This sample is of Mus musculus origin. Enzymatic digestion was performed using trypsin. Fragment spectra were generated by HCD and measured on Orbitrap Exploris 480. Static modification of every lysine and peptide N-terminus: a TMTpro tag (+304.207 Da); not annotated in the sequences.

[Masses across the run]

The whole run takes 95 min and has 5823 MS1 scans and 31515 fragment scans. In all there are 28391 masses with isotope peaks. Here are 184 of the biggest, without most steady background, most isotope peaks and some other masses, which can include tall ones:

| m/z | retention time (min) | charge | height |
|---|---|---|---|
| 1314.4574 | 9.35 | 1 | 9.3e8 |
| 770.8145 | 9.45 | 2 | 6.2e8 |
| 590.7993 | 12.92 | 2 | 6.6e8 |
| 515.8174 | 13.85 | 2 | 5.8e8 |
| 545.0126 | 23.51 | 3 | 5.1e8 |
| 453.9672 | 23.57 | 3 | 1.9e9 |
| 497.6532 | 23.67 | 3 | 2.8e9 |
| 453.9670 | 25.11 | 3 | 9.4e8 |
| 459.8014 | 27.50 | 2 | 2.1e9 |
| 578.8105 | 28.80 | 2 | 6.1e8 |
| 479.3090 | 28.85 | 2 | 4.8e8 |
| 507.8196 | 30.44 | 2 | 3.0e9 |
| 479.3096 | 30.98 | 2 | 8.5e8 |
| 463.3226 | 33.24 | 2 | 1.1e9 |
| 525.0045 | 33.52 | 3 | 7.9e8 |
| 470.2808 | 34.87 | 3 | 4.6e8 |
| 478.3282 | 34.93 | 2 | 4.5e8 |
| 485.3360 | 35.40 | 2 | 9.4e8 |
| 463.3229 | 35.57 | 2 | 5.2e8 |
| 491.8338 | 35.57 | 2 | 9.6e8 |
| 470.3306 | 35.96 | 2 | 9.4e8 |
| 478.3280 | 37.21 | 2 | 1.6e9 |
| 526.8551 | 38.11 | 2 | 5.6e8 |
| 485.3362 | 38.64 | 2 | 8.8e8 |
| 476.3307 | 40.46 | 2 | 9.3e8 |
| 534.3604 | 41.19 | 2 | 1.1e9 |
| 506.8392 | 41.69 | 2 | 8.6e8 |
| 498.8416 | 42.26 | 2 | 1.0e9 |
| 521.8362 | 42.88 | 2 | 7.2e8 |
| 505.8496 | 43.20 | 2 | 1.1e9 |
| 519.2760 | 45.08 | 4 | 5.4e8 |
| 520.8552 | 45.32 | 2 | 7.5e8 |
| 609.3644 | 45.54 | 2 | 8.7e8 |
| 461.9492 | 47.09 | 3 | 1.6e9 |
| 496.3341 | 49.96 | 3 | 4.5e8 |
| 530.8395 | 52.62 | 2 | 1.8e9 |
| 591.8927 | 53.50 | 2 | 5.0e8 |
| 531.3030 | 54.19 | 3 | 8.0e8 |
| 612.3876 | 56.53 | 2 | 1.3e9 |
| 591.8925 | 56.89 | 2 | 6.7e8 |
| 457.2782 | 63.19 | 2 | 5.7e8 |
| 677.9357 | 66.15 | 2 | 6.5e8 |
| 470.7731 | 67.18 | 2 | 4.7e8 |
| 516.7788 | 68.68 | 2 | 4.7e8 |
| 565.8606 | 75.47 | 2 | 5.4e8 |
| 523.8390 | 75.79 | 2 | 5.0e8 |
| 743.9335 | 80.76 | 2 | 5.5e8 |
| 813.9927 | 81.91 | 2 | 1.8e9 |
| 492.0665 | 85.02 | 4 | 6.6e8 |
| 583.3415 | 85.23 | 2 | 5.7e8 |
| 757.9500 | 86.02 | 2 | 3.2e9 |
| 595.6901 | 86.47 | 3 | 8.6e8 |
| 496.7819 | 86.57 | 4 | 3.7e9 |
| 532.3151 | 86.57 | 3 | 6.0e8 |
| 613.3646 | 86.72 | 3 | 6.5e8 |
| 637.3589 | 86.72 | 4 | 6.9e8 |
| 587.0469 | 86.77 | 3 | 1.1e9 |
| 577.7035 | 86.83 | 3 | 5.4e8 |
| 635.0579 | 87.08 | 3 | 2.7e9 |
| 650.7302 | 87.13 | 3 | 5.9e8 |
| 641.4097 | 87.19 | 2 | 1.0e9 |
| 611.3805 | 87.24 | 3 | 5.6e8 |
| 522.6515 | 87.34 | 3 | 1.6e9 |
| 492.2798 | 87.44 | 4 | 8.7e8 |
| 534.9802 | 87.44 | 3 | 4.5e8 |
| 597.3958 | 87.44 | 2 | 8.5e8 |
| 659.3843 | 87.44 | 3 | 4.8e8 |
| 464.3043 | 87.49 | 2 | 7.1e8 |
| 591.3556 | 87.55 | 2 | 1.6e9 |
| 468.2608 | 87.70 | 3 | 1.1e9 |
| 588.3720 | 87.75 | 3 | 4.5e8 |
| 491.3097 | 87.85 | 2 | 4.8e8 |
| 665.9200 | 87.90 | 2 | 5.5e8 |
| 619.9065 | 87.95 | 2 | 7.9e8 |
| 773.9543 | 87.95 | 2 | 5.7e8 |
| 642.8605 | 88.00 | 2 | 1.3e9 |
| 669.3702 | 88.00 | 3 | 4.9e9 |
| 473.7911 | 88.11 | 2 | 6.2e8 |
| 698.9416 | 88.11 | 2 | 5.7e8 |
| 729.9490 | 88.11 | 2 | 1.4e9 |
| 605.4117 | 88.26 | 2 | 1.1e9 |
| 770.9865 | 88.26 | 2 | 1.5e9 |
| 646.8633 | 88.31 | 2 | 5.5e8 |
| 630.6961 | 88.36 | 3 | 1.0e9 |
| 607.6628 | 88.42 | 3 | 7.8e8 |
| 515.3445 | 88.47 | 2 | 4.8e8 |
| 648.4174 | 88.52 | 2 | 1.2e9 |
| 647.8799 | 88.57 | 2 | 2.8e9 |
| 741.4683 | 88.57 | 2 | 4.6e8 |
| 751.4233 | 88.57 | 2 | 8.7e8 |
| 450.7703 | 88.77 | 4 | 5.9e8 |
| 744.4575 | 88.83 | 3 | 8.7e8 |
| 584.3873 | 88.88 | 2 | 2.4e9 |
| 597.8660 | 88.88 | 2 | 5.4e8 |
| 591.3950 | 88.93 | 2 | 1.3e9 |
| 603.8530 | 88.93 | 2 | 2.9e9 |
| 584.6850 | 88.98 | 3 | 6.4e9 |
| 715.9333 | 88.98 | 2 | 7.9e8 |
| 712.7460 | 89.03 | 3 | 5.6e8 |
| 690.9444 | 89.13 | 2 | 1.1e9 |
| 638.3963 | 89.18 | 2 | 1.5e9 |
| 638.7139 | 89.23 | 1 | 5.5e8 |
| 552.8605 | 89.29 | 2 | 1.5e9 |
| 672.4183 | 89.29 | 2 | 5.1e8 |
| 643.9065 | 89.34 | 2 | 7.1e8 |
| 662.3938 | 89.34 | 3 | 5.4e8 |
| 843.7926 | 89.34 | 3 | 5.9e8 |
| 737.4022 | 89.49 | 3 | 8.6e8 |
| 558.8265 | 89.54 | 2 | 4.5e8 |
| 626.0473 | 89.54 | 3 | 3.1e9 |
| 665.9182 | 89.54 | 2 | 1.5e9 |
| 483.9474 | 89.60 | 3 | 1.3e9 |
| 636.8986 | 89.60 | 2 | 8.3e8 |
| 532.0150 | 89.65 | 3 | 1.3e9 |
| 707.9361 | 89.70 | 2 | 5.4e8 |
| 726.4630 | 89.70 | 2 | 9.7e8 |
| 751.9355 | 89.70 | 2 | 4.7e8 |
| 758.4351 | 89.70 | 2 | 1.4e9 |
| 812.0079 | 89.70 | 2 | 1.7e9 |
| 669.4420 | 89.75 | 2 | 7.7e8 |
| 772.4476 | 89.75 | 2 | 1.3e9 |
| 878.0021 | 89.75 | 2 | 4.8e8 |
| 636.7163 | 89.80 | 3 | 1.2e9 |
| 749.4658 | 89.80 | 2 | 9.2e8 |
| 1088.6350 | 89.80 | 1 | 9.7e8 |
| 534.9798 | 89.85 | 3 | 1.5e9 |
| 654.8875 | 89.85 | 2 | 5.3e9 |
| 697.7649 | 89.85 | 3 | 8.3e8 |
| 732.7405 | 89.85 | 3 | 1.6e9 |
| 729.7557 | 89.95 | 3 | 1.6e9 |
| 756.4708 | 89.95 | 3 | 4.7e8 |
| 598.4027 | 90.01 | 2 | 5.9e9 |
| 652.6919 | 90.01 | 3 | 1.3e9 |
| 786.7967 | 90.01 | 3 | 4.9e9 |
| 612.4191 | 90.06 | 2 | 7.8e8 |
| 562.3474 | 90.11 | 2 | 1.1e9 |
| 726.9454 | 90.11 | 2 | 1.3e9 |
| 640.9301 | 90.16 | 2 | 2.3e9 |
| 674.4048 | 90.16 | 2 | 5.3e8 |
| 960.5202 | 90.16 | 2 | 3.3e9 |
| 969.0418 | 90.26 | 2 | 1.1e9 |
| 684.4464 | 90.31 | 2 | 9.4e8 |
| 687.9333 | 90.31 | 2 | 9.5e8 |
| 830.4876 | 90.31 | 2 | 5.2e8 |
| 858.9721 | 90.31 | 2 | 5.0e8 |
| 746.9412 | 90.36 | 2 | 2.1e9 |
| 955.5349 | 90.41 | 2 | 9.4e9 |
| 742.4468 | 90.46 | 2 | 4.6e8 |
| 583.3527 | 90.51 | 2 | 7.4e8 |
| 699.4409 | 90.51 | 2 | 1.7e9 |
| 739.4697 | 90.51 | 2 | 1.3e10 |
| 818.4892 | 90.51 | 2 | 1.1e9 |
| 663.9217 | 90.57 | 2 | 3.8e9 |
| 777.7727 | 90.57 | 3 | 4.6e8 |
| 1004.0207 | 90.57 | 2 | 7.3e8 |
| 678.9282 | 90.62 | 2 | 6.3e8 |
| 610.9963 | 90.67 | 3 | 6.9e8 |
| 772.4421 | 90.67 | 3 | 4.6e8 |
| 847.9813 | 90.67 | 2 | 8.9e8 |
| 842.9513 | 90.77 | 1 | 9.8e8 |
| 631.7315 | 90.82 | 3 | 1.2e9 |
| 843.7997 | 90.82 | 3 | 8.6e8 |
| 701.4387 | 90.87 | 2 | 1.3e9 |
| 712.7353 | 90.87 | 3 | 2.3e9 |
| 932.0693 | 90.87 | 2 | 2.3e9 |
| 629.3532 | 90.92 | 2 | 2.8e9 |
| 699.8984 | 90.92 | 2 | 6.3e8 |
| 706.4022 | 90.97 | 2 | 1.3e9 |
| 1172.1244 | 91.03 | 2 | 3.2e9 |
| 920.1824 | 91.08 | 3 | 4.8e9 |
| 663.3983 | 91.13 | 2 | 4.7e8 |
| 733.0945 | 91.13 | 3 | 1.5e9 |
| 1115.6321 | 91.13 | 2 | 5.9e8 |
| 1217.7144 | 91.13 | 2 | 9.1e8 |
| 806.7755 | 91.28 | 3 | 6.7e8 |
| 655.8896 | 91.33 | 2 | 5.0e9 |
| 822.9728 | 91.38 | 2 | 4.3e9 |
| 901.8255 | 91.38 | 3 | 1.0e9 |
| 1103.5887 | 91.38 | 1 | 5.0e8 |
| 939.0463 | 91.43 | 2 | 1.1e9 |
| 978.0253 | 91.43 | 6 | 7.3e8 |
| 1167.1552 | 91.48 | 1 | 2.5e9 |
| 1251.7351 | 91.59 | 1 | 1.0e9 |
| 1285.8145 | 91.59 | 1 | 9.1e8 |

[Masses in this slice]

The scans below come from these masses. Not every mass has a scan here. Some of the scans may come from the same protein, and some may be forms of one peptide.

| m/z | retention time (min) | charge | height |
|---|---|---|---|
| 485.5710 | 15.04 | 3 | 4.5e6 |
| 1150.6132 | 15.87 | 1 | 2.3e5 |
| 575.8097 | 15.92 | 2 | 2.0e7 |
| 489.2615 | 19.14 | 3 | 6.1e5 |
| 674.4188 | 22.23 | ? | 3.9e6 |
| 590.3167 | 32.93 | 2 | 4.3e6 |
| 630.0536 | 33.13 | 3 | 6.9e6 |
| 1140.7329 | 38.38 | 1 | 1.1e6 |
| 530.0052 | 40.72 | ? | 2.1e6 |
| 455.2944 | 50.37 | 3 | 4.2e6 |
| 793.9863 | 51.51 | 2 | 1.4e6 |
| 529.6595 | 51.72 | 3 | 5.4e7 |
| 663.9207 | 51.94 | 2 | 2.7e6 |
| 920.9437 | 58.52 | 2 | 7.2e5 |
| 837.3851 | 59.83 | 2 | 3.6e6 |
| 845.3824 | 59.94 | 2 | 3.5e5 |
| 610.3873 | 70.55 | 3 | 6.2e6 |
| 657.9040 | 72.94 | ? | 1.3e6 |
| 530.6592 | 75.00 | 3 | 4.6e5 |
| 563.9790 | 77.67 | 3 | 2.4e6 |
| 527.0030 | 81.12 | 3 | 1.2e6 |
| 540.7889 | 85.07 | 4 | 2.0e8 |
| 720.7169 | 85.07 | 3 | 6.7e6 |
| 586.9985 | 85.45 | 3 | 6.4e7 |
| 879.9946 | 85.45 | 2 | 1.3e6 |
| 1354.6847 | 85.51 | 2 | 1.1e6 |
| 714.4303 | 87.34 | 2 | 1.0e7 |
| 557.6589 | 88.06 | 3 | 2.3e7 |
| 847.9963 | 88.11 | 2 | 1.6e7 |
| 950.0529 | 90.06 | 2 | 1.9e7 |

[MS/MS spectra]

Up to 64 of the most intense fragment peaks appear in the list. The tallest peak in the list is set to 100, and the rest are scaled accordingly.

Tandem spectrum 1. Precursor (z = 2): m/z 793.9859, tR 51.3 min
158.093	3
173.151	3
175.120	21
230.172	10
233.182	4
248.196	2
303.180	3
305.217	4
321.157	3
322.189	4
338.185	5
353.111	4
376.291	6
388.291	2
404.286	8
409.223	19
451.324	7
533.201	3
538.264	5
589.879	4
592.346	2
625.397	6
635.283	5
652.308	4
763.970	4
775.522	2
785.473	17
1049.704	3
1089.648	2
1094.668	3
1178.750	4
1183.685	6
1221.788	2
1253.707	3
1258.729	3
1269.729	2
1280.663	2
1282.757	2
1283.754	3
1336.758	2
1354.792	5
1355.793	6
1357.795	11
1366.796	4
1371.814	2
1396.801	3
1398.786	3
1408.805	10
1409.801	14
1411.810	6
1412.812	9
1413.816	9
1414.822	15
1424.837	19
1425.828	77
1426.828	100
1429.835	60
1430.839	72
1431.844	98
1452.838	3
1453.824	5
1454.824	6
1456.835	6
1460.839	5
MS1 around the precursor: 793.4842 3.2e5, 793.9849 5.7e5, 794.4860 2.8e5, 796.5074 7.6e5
Peak annotations:
m/z 175.120: y1 +R
m/z 338.185: y2 +Y
m/z 409.223: y3 +A
m/z 538.264: y4 +E
m/z 652.308: y5 +N
m/z 1183.685: y7 +KV
m/z 592.346: y7++
m/z 404.286: b1 +V
m/z 1049.704: b4 +KVN
m/z 1178.750: b5 +E
m/z 589.879: b5++
m/z 625.397: b6++ +A
m/z 158.093: y1-NH3
m/z 321.157: y2-NH3
m/z 635.283: y5-NH3
m/z 376.291: a1
m/z 785.473: p-NH3++
m/z 305.217: whole tag
Proposed peptides:
1) VKVNEAYR (very strong)
Source protein: Brevican core protein (Bcan, Q61361)

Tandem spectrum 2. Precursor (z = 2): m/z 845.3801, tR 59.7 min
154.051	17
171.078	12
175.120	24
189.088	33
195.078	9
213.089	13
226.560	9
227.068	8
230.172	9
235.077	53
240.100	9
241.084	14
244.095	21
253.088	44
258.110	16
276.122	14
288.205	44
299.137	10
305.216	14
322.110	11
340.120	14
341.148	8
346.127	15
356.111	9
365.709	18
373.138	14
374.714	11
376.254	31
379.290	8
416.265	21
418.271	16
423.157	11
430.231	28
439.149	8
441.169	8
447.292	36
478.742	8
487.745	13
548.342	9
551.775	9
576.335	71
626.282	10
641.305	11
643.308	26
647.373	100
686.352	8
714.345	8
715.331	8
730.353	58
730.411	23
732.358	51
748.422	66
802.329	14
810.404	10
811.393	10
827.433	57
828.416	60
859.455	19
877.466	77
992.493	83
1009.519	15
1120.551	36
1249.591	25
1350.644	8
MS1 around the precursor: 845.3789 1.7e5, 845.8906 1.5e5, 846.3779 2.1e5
Peak annotations:
m/z 253.088: y2 +M[Oxidation]S
m/z 340.120: y3 +S
m/z 441.169: y4 +T
m/z 376.254: b1 +A
m/z 447.292: b2 +A
m/z 576.335: b3 +E
m/z 647.373: b4 +A
m/z 748.422: b5 +T
m/z 877.466: b6 +E
m/z 992.493: b7 +D
m/z 1120.551: b8 +Q
m/z 1249.591: b9 +E
m/z 1350.644: b10 +T
m/z 189.088: y2-CH4SO
m/z 235.077: y2-H2O
m/z 276.122: y3-CH4SO
m/z 322.110: y3-H2O
m/z 423.157: y4-H2O
m/z 730.411: b5-H2O
m/z 859.455: b6-H2O
m/z 548.342: a3
m/z 240.100: int. QE-H2O
m/z 244.095: int. DQ
m/z 258.110: int. QE
m/z 346.127: int. TED
m/z 373.138: int. EDQ
m/z 305.216: whole tag
Proposed peptides:
1) AAEATEDQETSM[Oxidation]S (very strong)
Source protein: Caytaxin (Atcay, Q8BHE3)

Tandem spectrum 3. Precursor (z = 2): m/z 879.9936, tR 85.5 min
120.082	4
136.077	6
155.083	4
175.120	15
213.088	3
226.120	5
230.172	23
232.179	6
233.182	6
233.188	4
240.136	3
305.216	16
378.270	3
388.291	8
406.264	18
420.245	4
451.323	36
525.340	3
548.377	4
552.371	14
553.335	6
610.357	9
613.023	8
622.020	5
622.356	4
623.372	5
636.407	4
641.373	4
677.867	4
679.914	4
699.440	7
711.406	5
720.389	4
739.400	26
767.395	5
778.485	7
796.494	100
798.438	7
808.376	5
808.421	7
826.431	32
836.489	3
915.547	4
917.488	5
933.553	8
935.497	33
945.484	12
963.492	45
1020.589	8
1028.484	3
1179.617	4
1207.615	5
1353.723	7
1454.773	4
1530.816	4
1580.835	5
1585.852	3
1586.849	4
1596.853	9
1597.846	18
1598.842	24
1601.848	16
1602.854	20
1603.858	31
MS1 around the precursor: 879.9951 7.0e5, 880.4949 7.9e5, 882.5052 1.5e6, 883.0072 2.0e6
Peak annotations:
m/z 451.323: y1 +K
m/z 552.371: y2 +T
m/z 699.440: y3 +F
m/z 796.494: y4 +P
m/z 933.553: y5 +H
m/z 1020.589: y6 +S
m/z 1353.723: y9 +FGE
m/z 406.264: b1 +T
m/z 553.335: b2 +F
m/z 610.357: b3 +G
m/z 739.400: b4 +E
m/z 826.431: b5 +S
m/z 963.492: b6 +H
m/z 1207.615: b8 +PF
m/z 778.485: y4-H2O
m/z 915.547: y5-H2O
m/z 808.421: b5-H2O
m/z 945.484: b6-H2O
m/z 378.270: a1
m/z 525.340: a2
m/z 711.406: a4
m/z 798.438: a5
m/z 935.497: a6
m/z 1179.617: a8
m/z 120.082: Imm-F
m/z 305.216: whole tag
Proposed peptides:
1) TFGESHPFTK (very strong)
Source protein: Leukotriene A-4 hydrolase (Lta4h, P24527)

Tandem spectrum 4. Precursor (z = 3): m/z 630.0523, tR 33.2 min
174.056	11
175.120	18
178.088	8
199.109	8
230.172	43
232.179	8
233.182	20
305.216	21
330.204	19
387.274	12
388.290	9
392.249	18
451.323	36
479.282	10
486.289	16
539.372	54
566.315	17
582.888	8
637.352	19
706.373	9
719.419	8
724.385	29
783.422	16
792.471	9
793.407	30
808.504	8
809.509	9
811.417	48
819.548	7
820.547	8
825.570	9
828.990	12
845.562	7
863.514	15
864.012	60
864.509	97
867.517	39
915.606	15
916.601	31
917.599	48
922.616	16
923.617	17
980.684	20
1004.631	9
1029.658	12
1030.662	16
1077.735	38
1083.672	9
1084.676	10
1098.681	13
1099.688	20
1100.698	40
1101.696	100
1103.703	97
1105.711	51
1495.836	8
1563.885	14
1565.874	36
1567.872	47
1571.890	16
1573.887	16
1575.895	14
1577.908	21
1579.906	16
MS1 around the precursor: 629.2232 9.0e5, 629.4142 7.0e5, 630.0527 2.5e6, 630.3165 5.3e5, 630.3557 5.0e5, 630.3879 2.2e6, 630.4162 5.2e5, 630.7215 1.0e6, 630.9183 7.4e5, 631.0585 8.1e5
Peak annotations:
m/z 451.323: y1 +K
m/z 980.684: y3 +PK
m/z 1077.735: y4 +P
m/z 539.372: y4++
m/z 582.888: y5++ +S
m/z 392.249: b1 +S
m/z 479.282: b2 +S
m/z 566.315: b3 +S
m/z 637.352: b4 +A
m/z 724.385: b5 +S
m/z 811.417: b6 +S
m/z 719.419: b9++ +PPK
m/z 706.373: b5-H2O
m/z 793.407: b6-H2O
m/z 783.422: a6
m/z 305.216: whole tag
Proposed peptides:
1) SSSASSPPKK (very strong)
Source protein: Isoform B of Methyl-CpG-binding protein 2 (Mecp2, Q9Z2D6-2) (or a close relative)

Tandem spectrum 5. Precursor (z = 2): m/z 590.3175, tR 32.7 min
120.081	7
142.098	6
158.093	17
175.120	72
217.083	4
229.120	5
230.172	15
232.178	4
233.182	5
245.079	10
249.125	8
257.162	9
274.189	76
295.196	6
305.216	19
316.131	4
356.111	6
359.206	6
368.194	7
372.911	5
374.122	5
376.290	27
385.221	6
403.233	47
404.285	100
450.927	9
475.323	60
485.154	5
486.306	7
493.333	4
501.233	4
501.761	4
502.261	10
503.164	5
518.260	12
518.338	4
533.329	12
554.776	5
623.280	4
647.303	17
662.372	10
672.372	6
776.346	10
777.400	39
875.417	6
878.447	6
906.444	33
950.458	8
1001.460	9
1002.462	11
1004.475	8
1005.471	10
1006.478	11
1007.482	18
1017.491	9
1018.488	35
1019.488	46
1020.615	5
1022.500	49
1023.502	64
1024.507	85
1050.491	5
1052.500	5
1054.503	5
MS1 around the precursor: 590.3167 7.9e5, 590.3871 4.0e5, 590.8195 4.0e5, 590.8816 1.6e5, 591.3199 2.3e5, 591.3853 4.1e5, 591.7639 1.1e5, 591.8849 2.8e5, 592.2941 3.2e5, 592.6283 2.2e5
Peak annotations:
m/z 175.120: y1 +R
m/z 274.189: y2 +V
m/z 403.233: y3 +E
m/z 518.260: y4 +D
m/z 647.303: y5 +E
m/z 776.346: y6 +E
m/z 404.285: b1 +V
m/z 533.329: b2 +E
m/z 662.372: b3 +E
m/z 777.400: b4 +D
m/z 906.444: b5 +E
m/z 158.093: y1-NH3
m/z 257.162: y2-NH3
m/z 385.221: y3-H2O
m/z 501.233: y4-NH3
m/z 376.290: a1
m/z 878.447: a5
m/z 217.083: int. ED-CO
m/z 229.120: int. EV
m/z 245.079: int. ED
m/z 356.111: int. EED-H2O
m/z 374.122: int. EED
m/z 503.164: int. EEDE
m/z 305.216: whole tag
Proposed peptides:
1) VEEDEVR (very strong)
Source protein: Diacylglycerol O-acyltransferase 1 (Dgat1, Q9Z2A7)

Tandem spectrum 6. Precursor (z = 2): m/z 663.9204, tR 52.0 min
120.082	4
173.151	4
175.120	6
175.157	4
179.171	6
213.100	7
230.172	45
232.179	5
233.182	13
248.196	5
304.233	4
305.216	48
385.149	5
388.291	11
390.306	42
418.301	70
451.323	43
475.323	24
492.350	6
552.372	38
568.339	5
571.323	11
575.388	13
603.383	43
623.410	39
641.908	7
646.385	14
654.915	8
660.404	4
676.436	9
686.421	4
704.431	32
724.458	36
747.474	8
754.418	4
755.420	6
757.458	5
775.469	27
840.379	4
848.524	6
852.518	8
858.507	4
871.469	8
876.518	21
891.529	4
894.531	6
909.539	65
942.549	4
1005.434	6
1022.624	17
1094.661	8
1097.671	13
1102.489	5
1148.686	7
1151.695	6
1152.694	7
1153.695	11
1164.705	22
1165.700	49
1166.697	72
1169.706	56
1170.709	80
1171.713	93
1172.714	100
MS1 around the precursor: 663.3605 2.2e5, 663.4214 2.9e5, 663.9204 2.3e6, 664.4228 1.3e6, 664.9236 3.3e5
Peak annotations:
m/z 451.323: y1 +K
m/z 552.372: y2 +T
m/z 623.410: y3 +A
m/z 724.458: y4 +T
m/z 852.518: y5 +Q
m/z 909.539: y6 +G
m/z 418.301: b1 +I
m/z 475.323: b2 +G
m/z 603.383: b3 +Q
m/z 704.431: b4 +T
m/z 775.469: b5 +A
m/z 876.518: b6 +T
m/z 891.529: y6-H2O
m/z 686.421: b4-H2O
m/z 757.458: b5-H2O
m/z 858.507: b6-H2O
m/z 390.306: a1
m/z 575.388: a3
m/z 676.436: a4
m/z 747.474: a5
m/z 848.524: a6
m/z 654.915: p-H2O++
m/z 305.216: whole tag
Proposed peptides:
1) IGQTATK (very strong)
Source protein: Protein kinase C epsilon type (Prkce, P16054)

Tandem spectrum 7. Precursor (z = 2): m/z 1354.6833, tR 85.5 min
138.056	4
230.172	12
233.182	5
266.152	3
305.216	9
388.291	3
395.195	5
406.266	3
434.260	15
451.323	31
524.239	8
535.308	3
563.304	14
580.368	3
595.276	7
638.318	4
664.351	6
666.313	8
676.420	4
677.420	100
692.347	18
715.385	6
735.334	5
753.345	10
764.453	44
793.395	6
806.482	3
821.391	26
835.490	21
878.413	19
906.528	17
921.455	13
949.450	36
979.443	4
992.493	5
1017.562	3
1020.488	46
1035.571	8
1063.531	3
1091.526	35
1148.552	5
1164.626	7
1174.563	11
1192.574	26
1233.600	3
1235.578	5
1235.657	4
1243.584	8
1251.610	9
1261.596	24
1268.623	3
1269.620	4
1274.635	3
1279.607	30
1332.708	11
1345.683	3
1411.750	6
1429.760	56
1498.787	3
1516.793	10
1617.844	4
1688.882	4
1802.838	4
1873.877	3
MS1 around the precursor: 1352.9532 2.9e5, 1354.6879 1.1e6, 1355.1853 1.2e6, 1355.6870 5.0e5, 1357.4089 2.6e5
Peak annotations:
m/z 451.323: y1 +K
m/z 580.368: y2 +E
m/z 677.420: y3 +P
m/z 764.453: y4 +S
m/z 835.490: y5 +A
m/z 906.528: y6 +A
m/z 1035.571: y7 +E
m/z 1164.626: y8 +E
m/z 1235.657: y9 +A
m/z 1332.708: y10 +P
m/z 1429.760: y11 +P
m/z 715.385: y11++
m/z 1516.793: y12 +S
m/z 1617.844: y13 +T
m/z 1688.882: y14 +A
m/z 434.260: b1 +E
m/z 563.304: b2 +E
m/z 692.347: b3 +E
m/z 821.391: b4 +E
m/z 878.413: b5 +G
m/z 949.450: b6 +A
m/z 1020.488: b7 +A
m/z 1091.526: b8 +A
m/z 1192.574: b9 +T
m/z 1279.607: b10 +S
m/z 1802.838: b15
m/z 1873.877: b16 +A
m/z 1017.562: y7-H2O
m/z 1411.750: y11-H2O
m/z 1498.787: y12-H2O
m/z 1174.563: b9-H2O
m/z 1261.596: b10-H2O
m/z 406.266: a1
m/z 535.308: a2
m/z 664.351: a3
m/z 793.395: a4
m/z 921.455: a6
m/z 992.493: a7
m/z 1063.531: a8
m/z 1251.610: a10
m/z 1345.683: p-H2O++
m/z 266.152: int. PPA
m/z 395.195: int. PPAE
m/z 524.239: int. PPAEE
m/z 595.276: int. PPAEEA
m/z 305.216: whole tag
Proposed peptides:
1) EEEEGAAATSPPAEEAASPEK (very strong)
Source protein: Neurofilament heavy polypeptide (Nefh, P19246)

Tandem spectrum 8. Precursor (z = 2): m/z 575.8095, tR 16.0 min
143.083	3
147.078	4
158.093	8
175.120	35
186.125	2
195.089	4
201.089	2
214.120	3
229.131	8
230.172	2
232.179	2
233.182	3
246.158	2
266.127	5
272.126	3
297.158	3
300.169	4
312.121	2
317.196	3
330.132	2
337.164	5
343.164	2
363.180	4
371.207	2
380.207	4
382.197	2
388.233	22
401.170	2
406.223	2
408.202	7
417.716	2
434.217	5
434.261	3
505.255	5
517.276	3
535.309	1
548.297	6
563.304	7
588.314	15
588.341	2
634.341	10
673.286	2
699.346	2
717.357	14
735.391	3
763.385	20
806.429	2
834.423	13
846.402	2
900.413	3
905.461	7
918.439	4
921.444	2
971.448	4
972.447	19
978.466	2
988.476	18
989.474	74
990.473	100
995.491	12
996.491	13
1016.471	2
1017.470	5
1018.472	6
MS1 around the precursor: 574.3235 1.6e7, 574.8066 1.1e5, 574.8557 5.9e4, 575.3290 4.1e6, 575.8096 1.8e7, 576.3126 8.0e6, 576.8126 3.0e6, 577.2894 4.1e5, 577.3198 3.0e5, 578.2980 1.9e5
Peak annotations:
m/z 175.120: y1 +R
m/z 246.158: y2 +A
m/z 317.196: y3 +A
m/z 388.233: y4 +A
m/z 517.276: y5 +E
m/z 588.314: y6 +A
m/z 717.357: y7 +E
m/z 434.261: b1 +E
m/z 563.304: b2 +E
m/z 634.341: b3 +A
m/z 763.385: b4 +E
m/z 834.423: b5 +A
m/z 905.461: b6 +A
m/z 158.093: y1-NH3
m/z 229.131: y2-NH3
m/z 300.169: y3-NH3
m/z 371.207: y4-NH3
m/z 699.346: y7-H2O
m/z 535.309: a2
m/z 735.391: a4
m/z 806.429: a5
m/z 214.120: int. AAA
m/z 272.126: int. AEA
m/z 312.121: int. EAE-H2O
m/z 330.132: int. EAE
m/z 343.164: int. AEAA
m/z 401.170: int. EAEA
Proposed peptides:
1) EEAEAAAR (very strong)
Source protein: Neurofilament heavy polypeptide (Nefh, P19246)

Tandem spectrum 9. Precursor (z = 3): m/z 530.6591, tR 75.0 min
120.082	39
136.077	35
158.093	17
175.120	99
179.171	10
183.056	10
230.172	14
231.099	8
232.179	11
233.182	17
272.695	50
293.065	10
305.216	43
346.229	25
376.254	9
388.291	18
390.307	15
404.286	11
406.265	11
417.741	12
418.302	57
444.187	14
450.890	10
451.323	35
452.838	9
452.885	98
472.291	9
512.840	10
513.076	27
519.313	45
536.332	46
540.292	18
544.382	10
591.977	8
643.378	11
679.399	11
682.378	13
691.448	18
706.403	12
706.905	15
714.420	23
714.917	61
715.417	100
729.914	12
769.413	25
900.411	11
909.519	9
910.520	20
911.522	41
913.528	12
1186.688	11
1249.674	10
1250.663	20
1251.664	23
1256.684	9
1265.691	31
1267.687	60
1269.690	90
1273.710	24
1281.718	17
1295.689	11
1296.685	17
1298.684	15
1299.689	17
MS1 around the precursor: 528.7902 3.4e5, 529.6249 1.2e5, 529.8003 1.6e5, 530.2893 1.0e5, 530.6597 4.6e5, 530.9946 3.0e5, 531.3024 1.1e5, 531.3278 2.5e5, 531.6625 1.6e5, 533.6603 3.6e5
Peak annotations:
m/z 175.120: y1 +R
m/z 536.332: y6++
m/z 1186.688: y7 +D
m/z 404.286: b1 +V
m/z 519.313: b2 +D
m/z 682.378: b3 +Y
m/z 769.413: b4 +S
m/z 158.093: y1-NH3
m/z 691.448: y3-NH3
m/z 346.229: y3-NH3++
m/z 136.077: Imm-Y
m/z 305.216: whole tag
Proposed peptides:
1) VDYSITKR (strong)
Source protein: Transformer-2 protein homolog alpha (Tra2a, Q6PFR5)

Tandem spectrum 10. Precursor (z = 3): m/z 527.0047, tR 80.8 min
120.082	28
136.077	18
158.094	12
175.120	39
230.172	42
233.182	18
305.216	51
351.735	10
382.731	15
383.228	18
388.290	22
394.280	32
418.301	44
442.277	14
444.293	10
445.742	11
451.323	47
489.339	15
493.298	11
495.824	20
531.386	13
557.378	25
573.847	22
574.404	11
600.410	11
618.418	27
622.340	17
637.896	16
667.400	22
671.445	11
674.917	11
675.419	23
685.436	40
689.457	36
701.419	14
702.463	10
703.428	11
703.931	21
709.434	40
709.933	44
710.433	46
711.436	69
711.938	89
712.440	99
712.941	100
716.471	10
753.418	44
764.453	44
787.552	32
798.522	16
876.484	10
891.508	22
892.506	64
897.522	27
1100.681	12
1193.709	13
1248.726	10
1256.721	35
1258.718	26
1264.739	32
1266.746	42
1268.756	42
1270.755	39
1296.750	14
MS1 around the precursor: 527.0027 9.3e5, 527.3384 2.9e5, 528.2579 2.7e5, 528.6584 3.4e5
Peak annotations:
m/z 451.323: y1 +K
m/z 667.400: y3 +SE
m/z 764.453: y4 +P
m/z 382.731: y4++
m/z 574.404: b2 +RI
m/z 702.463: b3 +Q
m/z 351.735: b3++
m/z 1100.681: y7-H2O
m/z 557.378: b2-NH3
m/z 685.436: b3-NH3
m/z 798.522: b4-NH3
m/z 305.216: whole tag
Proposed peptides:
1) RIQLPSEK (strong)
Source protein: Gamma-aminobutyric acid receptor-associated protein-like 2 (Gabarapl2, P60521)

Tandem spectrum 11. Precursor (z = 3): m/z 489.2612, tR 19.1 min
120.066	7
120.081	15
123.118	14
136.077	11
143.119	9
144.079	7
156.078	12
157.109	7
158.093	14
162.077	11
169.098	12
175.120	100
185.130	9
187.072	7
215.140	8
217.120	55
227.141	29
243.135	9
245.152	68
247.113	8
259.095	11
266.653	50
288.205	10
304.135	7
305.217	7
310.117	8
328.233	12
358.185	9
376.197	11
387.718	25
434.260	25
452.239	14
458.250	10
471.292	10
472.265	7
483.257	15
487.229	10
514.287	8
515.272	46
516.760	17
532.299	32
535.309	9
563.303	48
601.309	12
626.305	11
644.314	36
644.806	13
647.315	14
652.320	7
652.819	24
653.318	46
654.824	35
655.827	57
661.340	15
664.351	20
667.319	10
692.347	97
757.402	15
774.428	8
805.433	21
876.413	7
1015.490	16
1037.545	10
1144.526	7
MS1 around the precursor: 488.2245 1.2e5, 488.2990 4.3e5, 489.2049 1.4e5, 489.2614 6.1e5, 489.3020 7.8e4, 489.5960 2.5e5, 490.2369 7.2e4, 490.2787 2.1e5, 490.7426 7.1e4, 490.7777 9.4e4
Peak annotations:
m/z 175.120: y1 +R
m/z 532.299: y5
m/z 266.653: y5++
m/z 661.340: y6 +E
m/z 774.428: y7 +L
m/z 387.718: y7++
m/z 452.239: y8++ +E
m/z 516.760: y9++ +E
m/z 434.260: b1 +E
m/z 563.303: b2 +E
m/z 692.347: b3 +E
m/z 805.433: b4 +L
m/z 157.109: y1-H2O
m/z 158.093: y1-NH3
m/z 458.250: y4-NH3
m/z 514.287: y5-H2O
m/z 515.272: y5-NH3
m/z 644.314: y6-NH3
m/z 757.402: y7-NH3
m/z 1015.490: y9-NH3
m/z 535.309: a2
m/z 664.351: a3
m/z 483.257: p-H2O+++
m/z 187.072: int. EG
m/z 215.140: int. EL-CO
m/z 243.135: int. EL
m/z 259.095: int. EE
m/z 358.185: int. GGSR
m/z 305.217: whole tag
Proposed peptides:
1) EEELEGGSRR (very strong)
Source protein: Alsin (Als2, Q920R0)

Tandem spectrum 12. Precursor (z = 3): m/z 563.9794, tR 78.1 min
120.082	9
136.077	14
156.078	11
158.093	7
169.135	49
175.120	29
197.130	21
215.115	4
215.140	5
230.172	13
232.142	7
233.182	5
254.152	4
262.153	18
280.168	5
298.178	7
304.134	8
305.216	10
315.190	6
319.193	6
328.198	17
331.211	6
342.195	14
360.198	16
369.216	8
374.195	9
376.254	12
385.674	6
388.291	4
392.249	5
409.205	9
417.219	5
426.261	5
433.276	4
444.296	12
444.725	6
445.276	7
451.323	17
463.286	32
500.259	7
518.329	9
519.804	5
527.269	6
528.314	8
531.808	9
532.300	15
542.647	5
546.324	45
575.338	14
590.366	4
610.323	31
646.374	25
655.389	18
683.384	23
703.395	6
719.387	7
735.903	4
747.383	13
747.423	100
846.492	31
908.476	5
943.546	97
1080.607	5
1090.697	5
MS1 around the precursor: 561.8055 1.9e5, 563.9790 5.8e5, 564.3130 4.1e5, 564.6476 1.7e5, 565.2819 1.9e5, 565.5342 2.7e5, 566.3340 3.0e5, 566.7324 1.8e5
Peak annotations:
m/z 175.120: y1 +R
m/z 232.142: y2 +G
m/z 331.211: y3 +V
m/z 444.296: y4 +L
m/z 575.338: y5 +M
m/z 646.374: y6 +A
m/z 747.423: y7 +T
m/z 846.492: y8 +V
m/z 943.546: y9 +P
m/z 1080.607: y10 +H
m/z 376.254: b1 +A
m/z 463.286: b2 +S
m/z 610.323: b3 +M[Oxidation]
m/z 747.383: b4 +H
m/z 374.195: b4++
m/z 158.093: y1-NH3
m/z 215.115: y2-NH3
m/z 445.276: b2-H2O
m/z 546.324: b3-CH4SO
m/z 683.384: b4-CH4SO
m/z 719.387: a4
m/z 542.647: p-CH4SO+++
m/z 169.135: int. PV-CO
m/z 197.130: int. PV
m/z 280.168: int. PVT-H2O
m/z 298.178: int. PVT
m/z 304.134: int. TAM
m/z 369.216: int. PVTA
m/z 417.219: int. TAML
m/z 500.259: int. PVTAM
m/z 305.216: whole tag
Proposed peptides:
1) ASM[Oxidation]HPVTAMLVGR (very strong)
Source protein: Leukotriene A-4 hydrolase (Lta4h, P24527)

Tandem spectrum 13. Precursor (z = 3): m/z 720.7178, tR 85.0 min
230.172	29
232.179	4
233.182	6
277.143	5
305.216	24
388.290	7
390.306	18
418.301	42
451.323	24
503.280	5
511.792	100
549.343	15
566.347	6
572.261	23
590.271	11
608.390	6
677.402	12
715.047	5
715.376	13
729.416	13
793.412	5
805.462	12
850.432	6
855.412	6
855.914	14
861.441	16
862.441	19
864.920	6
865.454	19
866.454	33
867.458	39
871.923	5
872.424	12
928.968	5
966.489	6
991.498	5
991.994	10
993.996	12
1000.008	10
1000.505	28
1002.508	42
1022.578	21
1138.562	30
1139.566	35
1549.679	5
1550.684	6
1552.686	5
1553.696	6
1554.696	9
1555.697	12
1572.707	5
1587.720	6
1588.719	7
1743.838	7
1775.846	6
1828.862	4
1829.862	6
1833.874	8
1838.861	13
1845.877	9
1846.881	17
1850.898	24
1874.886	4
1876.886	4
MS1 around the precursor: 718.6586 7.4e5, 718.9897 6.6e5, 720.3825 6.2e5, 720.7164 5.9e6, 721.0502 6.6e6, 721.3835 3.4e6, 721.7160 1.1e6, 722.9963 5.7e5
Peak annotations:
m/z 451.323: y1 +K
m/z 566.347: y2 +D
m/z 729.416: y3 +Y
m/z 1022.578: y5 +HR
m/z 511.792: y5++
m/z 871.923: y11++
m/z 418.301: b1 +I
m/z 549.343: b2 +M
m/z 677.402: b3 +Q
m/z 805.462: b4 +Q
m/z 1138.562: b7 +MSD
m/z 855.412: b11++
m/z 503.280: y5-NH3++
m/z 390.306: a1
m/z 715.047: p-NH3+++
m/z 572.261: int. DHRY
m/z 305.216: whole tag
m/z 1139.566: b7 isotope
Proposed peptides:
1) IMQQMSDHRYDK (very strong)
Source protein: N(G),N(G)-dimethylarginine dimethylaminohydrolase 1 (Ddah1, Q9CWS0)

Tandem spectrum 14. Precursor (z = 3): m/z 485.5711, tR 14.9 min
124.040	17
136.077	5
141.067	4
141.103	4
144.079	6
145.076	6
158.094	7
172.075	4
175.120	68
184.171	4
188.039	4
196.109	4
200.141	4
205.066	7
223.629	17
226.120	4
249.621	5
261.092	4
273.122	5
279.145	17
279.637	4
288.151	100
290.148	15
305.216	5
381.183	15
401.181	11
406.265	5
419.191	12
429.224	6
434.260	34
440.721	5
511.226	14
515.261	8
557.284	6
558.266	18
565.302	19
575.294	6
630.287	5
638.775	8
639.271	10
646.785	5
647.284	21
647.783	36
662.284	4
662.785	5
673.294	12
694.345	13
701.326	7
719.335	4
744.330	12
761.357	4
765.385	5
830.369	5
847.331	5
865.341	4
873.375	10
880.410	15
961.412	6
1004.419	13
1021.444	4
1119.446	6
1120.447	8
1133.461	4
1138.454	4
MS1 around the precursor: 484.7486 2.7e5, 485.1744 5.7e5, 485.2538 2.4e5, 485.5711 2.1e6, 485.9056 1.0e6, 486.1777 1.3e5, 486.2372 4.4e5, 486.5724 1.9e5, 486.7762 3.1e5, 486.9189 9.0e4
Peak annotations:
m/z 175.120: y1 +R
m/z 290.148: y2 +D
m/z 223.629: y3++ +R
m/z 575.294: y4 +E
m/z 288.151: y4++
m/z 761.357: y6 +AD
m/z 381.183: y6++
m/z 1021.444: y8 +ME
m/z 511.226: y8++
m/z 434.260: b1 +E
m/z 565.302: b2 +M
m/z 694.345: b3 +E
m/z 765.385: b4 +A
m/z 880.410: b5 +D
m/z 158.094: y1-NH3
m/z 273.122: y2-NH3
m/z 429.224: y3-NH3
m/z 557.284: y4-H2O
m/z 558.266: y4-NH3
m/z 279.145: y4-H2O++
m/z 279.637: y4-NH3++
m/z 673.294: y5-NH3
m/z 744.330: y6-NH3
m/z 873.375: y7-NH3
m/z 1004.419: y8-NH3
m/z 406.265: a1
m/z 261.092: int. ME
m/z 401.181: int. DER
m/z 305.216: whole tag
Proposed peptides:
1) EMEADERDR (very strong)
Source protein: RNA-binding protein 25 (Rbm25, B2RY56)

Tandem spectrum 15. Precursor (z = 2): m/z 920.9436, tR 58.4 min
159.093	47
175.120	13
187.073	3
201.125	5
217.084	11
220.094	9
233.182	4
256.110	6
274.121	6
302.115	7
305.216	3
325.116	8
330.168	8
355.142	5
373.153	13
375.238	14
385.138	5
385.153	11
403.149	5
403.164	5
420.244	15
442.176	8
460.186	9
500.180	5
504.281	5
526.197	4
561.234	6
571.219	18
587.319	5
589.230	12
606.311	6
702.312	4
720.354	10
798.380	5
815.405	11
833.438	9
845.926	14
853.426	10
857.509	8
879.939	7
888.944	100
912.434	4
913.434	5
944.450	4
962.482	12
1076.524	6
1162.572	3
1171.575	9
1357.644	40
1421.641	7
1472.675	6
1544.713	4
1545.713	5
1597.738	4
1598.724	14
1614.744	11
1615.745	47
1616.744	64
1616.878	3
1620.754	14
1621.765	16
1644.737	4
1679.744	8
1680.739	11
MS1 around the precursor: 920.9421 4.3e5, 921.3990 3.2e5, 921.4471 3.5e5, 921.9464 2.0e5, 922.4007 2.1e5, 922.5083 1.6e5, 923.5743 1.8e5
Peak annotations:
m/z 175.120: y1 +R
m/z 375.238: y3 +SL
m/z 504.281: y4 +E
m/z 1421.641: y12
m/z 420.244: b1 +D
m/z 606.311: b3 +GE
m/z 720.354: b4 +N
m/z 833.438: b5 +L
m/z 962.482: b6 +E
m/z 1076.524: b7 +N
m/z 587.319: y5-CH4SO
m/z 815.405: y7-CH4SO
m/z 944.450: y8-CH4SO
m/z 1171.575: y10-CH4SO
m/z 1357.644: y12-CH4SO
m/z 888.944: p-CH4SO++
m/z 912.434: p-NH3++
m/z 305.216: whole tag
Proposed peptides:
1) DGENLENNM[Oxidation]ESLR (strong)
Source protein: Ras GTPase-activating protein 3 (Rasa3, Q60790)

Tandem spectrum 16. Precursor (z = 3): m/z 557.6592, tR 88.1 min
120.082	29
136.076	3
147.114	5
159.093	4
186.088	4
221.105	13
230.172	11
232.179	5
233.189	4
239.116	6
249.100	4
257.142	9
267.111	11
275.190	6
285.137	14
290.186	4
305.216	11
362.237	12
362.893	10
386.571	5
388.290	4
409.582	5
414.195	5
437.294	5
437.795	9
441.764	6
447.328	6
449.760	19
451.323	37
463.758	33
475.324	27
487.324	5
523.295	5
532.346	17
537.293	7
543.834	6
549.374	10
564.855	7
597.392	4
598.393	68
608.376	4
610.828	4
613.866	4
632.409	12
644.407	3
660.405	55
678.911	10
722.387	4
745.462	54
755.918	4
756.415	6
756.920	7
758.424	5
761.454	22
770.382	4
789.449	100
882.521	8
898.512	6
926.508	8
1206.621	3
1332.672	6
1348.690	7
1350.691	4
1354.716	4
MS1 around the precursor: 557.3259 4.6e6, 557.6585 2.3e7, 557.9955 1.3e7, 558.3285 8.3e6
Peak annotations:
m/z 451.323: y1 +K
m/z 598.393: y2 +F
m/z 745.462: y3 +F
m/z 882.521: y4 +H
m/z 441.764: y4++
m/z 362.237: b1 +G
m/z 475.324: b2 +I
m/z 532.346: b3 +G
m/z 660.405: b4 +Q
m/z 789.449: b5 +E
m/z 926.508: b6 +H
m/z 463.758: b6++
m/z 537.293: b7++ +F
m/z 610.828: b8++ +F
m/z 447.328: a2
m/z 632.409: a4
m/z 761.454: a5
m/z 898.512: a6
m/z 186.088: int. GQ
m/z 239.116: int. EH-CO
m/z 249.100: int. EH-H2O
m/z 257.142: int. HF-CO
m/z 267.111: int. EH
m/z 285.137: int. HF
m/z 120.082: Imm-F
m/z 305.216: whole tag
Proposed peptides:
1) GIGQEHFFK (very strong)
Source protein: A-kinase anchor protein 8 (Akap8, Q9DBR0)

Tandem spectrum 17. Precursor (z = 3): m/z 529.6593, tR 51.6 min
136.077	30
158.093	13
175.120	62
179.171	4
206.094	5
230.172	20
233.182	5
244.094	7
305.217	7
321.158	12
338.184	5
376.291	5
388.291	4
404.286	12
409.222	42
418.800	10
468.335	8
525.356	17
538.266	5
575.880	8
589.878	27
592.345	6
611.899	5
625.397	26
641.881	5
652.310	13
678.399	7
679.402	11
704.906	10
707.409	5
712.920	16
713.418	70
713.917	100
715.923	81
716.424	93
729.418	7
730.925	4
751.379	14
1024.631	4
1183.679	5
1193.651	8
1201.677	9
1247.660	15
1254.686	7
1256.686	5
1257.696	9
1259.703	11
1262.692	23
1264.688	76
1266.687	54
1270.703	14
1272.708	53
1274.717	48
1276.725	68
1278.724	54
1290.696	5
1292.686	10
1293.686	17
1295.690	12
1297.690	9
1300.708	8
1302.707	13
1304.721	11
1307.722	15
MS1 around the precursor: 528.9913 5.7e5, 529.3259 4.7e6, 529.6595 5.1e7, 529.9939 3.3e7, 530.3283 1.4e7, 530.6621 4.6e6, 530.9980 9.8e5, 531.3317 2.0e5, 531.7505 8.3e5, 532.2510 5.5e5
The same neutral mass as scan 1, at another charge and at about the same time. The peaks in common include that scan's b6++, y1, y2, y3, y4, y5, y7 and y7++.
Peak annotations:
m/z 175.120: y1 +R
m/z 338.184: y2 +Y
m/z 409.222: y3 +A
m/z 538.266: y4 +E
m/z 652.310: y5 +N
m/z 751.379: y6 +V
m/z 1183.679: y7 +K
m/z 592.345: y7++
m/z 404.286: b1 +V
m/z 418.800: b2++ +K
m/z 468.335: b3++ +V
m/z 525.356: b4++ +N
m/z 589.878: b5++ +E
m/z 625.397: b6++ +A
m/z 158.093: y1-NH3
m/z 321.158: y2-NH3
m/z 376.291: a1
m/z 136.077: Imm-Y
m/z 305.217: whole tag
Proposed peptides:
1) VKVNEAYR (very strong)
Source protein: Brevican core protein (Bcan, Q61361)

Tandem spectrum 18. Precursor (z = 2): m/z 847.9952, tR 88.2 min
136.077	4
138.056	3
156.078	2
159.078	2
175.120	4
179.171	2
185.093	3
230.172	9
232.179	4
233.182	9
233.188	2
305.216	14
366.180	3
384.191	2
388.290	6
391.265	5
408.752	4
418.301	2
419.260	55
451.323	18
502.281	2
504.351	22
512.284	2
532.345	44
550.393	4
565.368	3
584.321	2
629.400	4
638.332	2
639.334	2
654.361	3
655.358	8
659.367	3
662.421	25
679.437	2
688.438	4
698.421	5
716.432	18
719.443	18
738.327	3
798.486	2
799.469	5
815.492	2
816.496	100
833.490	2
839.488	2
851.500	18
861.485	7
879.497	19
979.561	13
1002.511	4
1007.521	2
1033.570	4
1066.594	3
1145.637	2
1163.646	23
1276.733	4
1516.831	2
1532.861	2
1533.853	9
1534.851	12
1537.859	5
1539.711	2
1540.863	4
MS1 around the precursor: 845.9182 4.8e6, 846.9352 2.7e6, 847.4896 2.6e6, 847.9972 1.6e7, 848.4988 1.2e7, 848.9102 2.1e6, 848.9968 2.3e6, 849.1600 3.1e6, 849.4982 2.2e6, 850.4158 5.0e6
Peak annotations:
m/z 451.323: y1 +K
m/z 565.368: y2 +N
m/z 662.421: y3 +P
m/z 719.443: y4 +G
m/z 816.496: y5 +P
m/z 408.752: y5++
m/z 979.561: y6 +Y
m/z 1066.594: y7 +S
m/z 1163.646: y8 +P
m/z 1276.733: y9 +L
m/z 419.260: b1 +N
m/z 532.345: b2 +L
m/z 629.400: b3 +P
m/z 716.432: b4 +S
m/z 879.497: b5 +Y
m/z 1033.570: b7 +PG
m/z 799.469: y5-NH3
m/z 1145.637: y8-H2O
m/z 698.421: b4-H2O
m/z 861.485: b5-H2O
m/z 391.265: a1
m/z 504.351: a2
m/z 688.438: a4
m/z 851.500: a5
m/z 839.488: p-NH3++
m/z 185.093: int. PS
m/z 366.180: int. PGPN
m/z 136.077: Imm-Y
m/z 305.216: whole tag
Proposed peptides:
1) NLPSYPGPNK (very strong)
Source protein: Ras GTPase-activating protein 3 (Rasa3, Q60790)

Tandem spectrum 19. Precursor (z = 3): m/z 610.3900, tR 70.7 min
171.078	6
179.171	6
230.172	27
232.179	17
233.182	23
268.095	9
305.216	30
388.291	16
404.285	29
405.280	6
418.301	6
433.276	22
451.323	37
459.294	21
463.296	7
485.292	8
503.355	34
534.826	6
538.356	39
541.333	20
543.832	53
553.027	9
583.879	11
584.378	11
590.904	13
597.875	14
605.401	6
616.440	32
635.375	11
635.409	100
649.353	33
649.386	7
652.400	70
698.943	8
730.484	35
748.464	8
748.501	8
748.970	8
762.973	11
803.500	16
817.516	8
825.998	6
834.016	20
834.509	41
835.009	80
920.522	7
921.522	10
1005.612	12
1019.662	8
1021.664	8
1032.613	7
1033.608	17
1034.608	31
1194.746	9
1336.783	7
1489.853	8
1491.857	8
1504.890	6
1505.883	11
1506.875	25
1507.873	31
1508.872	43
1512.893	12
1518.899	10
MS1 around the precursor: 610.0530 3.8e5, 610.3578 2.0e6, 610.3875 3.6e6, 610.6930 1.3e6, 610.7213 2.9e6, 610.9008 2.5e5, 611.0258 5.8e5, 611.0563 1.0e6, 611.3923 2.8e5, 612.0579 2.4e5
Peak annotations:
m/z 451.323: y1 +K
m/z 538.356: y2 +S
m/z 635.409: y3 +P
m/z 748.501: y4 +L
m/z 590.904: y5++ +K
m/z 698.943: y7++ +TD
m/z 433.276: b1 +Q
m/z 649.353: b3 +TD
m/z 541.333: b4++ +K
m/z 1194.746: b5 +L
m/z 597.875: b5++
m/z 730.484: y4-H2O
m/z 405.280: a1
m/z 649.386: int. TDK
m/z 305.216: whole tag
Proposed peptides:
1) QTDKLPSK (strong)
Source protein: DNA topoisomerase 2-beta (Top2b, Q64511)

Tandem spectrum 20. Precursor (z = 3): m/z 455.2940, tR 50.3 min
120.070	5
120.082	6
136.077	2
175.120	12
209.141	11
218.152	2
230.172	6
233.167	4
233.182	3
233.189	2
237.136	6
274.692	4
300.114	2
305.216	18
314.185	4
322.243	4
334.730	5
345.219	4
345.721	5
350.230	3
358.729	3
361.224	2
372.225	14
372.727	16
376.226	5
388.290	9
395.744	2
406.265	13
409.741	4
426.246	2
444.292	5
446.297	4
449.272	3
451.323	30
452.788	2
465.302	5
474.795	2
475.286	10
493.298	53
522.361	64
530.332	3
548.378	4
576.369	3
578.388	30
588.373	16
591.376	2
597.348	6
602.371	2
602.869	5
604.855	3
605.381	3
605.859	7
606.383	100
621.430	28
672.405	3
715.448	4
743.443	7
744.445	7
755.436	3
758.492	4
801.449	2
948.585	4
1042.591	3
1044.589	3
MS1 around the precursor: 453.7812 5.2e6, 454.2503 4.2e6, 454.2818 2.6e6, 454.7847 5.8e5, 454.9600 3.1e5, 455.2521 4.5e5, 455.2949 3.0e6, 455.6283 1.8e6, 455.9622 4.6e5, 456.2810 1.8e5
Peak annotations:
m/z 451.323: y1 +K
m/z 522.361: y2 +A
m/z 621.430: y3 +V
m/z 758.492: y4 +H
m/z 406.265: b1 +T
m/z 493.298: b2 +S
m/z 606.383: b3 +L
m/z 743.443: b4 +H
m/z 372.225: b4++
m/z 475.286: b2-H2O
m/z 588.373: b3-H2O
m/z 465.302: a2
m/z 578.388: a3
m/z 715.448: a4
m/z 209.141: int. HV-CO
m/z 237.136: int. HV
m/z 305.216: whole tag
Proposed peptides:
1) TSLHVAK (very strong)
Source protein: A-kinase anchor protein 8 (Akap8, Q9DBR0)

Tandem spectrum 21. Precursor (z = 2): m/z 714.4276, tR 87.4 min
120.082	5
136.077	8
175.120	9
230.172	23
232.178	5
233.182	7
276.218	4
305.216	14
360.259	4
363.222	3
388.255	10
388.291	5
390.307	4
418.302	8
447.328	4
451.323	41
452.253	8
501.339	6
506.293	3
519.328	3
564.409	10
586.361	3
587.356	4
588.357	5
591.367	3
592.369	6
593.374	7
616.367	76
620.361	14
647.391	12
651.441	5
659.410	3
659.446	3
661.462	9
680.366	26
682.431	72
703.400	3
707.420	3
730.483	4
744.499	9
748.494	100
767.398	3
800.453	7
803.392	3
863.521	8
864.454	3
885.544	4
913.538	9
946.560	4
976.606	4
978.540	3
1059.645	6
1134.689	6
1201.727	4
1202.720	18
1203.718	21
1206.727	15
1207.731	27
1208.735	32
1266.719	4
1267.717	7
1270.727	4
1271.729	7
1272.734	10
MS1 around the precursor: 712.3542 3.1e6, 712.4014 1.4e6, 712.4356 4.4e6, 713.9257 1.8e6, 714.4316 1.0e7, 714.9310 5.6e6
Peak annotations:
m/z 451.323: y1 +K
m/z 564.409: y2 +I
m/z 651.441: y3 +S
m/z 748.494: y4 +P
m/z 863.521: y5 +D
m/z 976.606: y6 +L
m/z 452.253: b1 +M[Oxidation]
m/z 680.366: b3 +LD
m/z 864.454: b5 +PS
m/z 730.483: y4-H2O
m/z 501.339: b2-CH4SO
m/z 616.367: b3-CH4SO
m/z 800.453: b5-CH4SO
m/z 913.538: b6-CH4SO
m/z 682.431: p-CH4SO++
m/z 305.216: whole tag
Proposed peptides:
1) M[Oxidation]LDPSIK (very strong)
Source protein: Methionine adenosyltransferase 2 subunit beta (Mat2b, Q99LB6)

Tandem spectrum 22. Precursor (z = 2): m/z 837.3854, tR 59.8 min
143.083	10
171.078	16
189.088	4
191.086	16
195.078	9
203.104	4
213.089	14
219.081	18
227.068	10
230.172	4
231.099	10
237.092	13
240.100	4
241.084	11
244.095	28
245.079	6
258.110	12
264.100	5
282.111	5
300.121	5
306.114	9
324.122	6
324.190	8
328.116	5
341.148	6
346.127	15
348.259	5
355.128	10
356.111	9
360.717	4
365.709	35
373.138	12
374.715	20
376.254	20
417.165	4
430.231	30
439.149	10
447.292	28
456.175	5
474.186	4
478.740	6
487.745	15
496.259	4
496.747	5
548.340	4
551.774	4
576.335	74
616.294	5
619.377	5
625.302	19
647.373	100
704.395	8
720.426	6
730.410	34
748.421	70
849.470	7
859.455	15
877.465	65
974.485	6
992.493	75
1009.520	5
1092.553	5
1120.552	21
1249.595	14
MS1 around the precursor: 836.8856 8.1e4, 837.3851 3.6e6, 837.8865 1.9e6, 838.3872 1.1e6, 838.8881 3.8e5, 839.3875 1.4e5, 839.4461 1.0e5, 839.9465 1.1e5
Compared with scan 2, the neutral mass is about 15.99 Da lighter. Recurring here: scan 2's b2, b3, b4, b5, b6, b7, b8 and b9. Moved by the same mass: that scan's y2 to 237.092, y3 to 324.122.
Peak annotations:
m/z 237.092: y2 +MS
m/z 324.122: y3 +S
m/z 376.254: b1 +A
m/z 447.292: b2 +A
m/z 576.335: b3 +E
m/z 647.373: b4 +A
m/z 748.421: b5 +T
m/z 877.465: b6 +E
m/z 992.493: b7 +D
m/z 1120.552: b8 +Q
m/z 1249.595: b9 +E
m/z 219.081: y2-H2O
m/z 306.114: y3-H2O
m/z 730.410: b5-H2O
m/z 859.455: b6-H2O
m/z 974.485: b7-H2O
m/z 348.259: a1
m/z 548.340: a3
m/z 619.377: a4
m/z 720.426: a5
m/z 849.470: a6
m/z 1092.553: a8
m/z 171.078: int. TS-H2O
m/z 189.088: int. TS
m/z 203.104: int. TE-CO
m/z 213.089: int. TE-H2O
m/z 227.068: int. ED-H2O
m/z 231.099: int. TE
m/z 240.100: int. QE-H2O
m/z 244.095: int. DQ
m/z 245.079: int. ED
m/z 258.110: int. QE
m/z 328.116: int. TED-H2O
m/z 346.127: int. TED
m/z 355.128: int. EDQ-H2O
m/z 373.138: int. EDQ
m/z 417.165: int. ATED
m/z 474.186: int. TEDQ
Proposed peptides:
1) AAEATEDQETSMS (very strong)
Source protein: Caytaxin (Atcay, Q8BHE3)

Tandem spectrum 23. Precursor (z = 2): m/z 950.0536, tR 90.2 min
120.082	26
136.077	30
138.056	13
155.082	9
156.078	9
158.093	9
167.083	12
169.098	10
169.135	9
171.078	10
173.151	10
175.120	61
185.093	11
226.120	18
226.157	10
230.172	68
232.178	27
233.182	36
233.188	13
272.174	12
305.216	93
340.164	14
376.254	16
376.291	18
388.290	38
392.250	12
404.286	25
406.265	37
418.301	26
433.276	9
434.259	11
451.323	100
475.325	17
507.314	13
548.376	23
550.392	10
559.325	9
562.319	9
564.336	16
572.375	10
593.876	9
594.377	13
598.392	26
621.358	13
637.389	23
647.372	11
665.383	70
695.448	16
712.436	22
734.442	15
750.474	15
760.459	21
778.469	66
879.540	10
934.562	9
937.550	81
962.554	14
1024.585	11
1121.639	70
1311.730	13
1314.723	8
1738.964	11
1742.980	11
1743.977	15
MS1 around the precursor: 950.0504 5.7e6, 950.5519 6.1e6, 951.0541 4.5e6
Peak annotations:
m/z 451.323: y1 +K
m/z 598.392: y2 +F
m/z 712.436: y3 +N
m/z 937.550: y5 +PQ
m/z 1024.585: y6 +S
m/z 1121.639: y7 +P
m/z 406.265: b1 +T
m/z 507.314: b2 +T
m/z 564.336: b3 +G
m/z 665.383: b4 +T
m/z 778.469: b5 +L
m/z 962.554: b7 +PS
m/z 647.372: b4-H2O
m/z 760.459: b5-H2O
m/z 637.389: a4
m/z 750.474: a5
m/z 934.562: a7
m/z 340.164: int. PQN
m/z 120.082: Imm-F
m/z 305.216: whole tag
Proposed peptides:
1) TTGTLPSPQNFK (very strong)
Source protein: MAGUK p55 subfamily member 3 (Mpp3, O88910)

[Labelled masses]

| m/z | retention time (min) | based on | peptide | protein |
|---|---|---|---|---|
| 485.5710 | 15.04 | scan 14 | EMEADERDR | Rbm25 |
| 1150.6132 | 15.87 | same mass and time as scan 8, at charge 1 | EEAEAAAR | Nefh |
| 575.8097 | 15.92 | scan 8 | EEAEAAAR | Nefh |
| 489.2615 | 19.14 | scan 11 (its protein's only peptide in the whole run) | EEELEGGSRR | Als2 (rests on one peptide) |
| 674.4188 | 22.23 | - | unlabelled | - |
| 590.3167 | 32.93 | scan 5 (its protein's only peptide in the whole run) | VEEDEVR | Dgat1 (rests on one peptide) |
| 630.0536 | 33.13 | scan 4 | SSSASSPPKK | Mecp2 (or a close relative) |
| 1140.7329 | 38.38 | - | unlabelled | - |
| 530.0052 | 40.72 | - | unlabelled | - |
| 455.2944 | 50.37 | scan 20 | TSLHVAK | Akap8 |
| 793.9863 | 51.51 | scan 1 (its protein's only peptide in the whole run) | VKVNEAYR | Bcan (rests on one peptide) |
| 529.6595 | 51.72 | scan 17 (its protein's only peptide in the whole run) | VKVNEAYR | Bcan (rests on one peptide) |
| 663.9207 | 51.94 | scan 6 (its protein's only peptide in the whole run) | IGQTATK | Prkce (rests on one peptide) |
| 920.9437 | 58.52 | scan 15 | DGENLENNM[Oxidation]ESLR | Rasa3 |
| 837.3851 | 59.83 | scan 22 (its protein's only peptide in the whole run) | AAEATEDQETSMS | Atcay (rests on one peptide) |
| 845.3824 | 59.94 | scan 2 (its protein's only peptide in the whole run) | AAEATEDQETSM[Oxidation]S | Atcay (rests on one peptide) |
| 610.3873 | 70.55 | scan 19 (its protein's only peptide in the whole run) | QTDKLPSK | Top2b (rests on one peptide) |
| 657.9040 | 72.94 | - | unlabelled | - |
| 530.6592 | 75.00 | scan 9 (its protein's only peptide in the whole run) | VDYSITKR | Tra2a (rests on one peptide) |
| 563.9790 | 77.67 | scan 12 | ASM[Oxidation]HPVTAMLVGR | Lta4h |
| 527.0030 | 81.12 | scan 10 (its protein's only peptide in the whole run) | RIQLPSEK | Gabarapl2 (rests on one peptide) |
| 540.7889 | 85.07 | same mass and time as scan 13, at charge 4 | IMQQMSDHRYDK | Ddah1 |
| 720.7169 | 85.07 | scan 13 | IMQQMSDHRYDK | Ddah1 |
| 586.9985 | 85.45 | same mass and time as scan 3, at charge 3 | TFGESHPFTK | Lta4h |
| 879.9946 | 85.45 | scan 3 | TFGESHPFTK | Lta4h |
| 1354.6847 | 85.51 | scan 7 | EEEEGAAATSPPAEEAASPEK | Nefh |
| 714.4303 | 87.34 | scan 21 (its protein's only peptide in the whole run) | M[Oxidation]LDPSIK | Mat2b (rests on one peptide) |
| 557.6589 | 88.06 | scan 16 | GIGQEHFFK | Akap8 |
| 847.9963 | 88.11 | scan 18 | NLPSYPGPNK | Rasa3 |
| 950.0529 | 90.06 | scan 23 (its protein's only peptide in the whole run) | TTGTLPSPQNFK | Mpp3 (rests on one peptide) |

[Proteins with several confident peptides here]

- Scans 3 and 12: 2 peptides of Leukotriene A-4 hydrolase (Lta4h, P24527). These scans cover residues 356-365 and 594-606 of its 611 residues.
- Scans 7 and 8: 2 peptides of Neurofilament heavy polypeptide (Nefh, P19246). These scans cover residues 191-198 and 491-511 of its 1090 residues.
- Scans 15 and 18: 2 peptides of Ras GTPase-activating protein 3 (Rasa3, Q60790). These scans cover residues 23-32 and 419-431 of its 834 residues.
- Scans 16 and 20: 2 peptides of A-kinase anchor protein 8 (Akap8, Q9DBR0). These scans cover residues 463-471 and 515-521 of its 687 residues.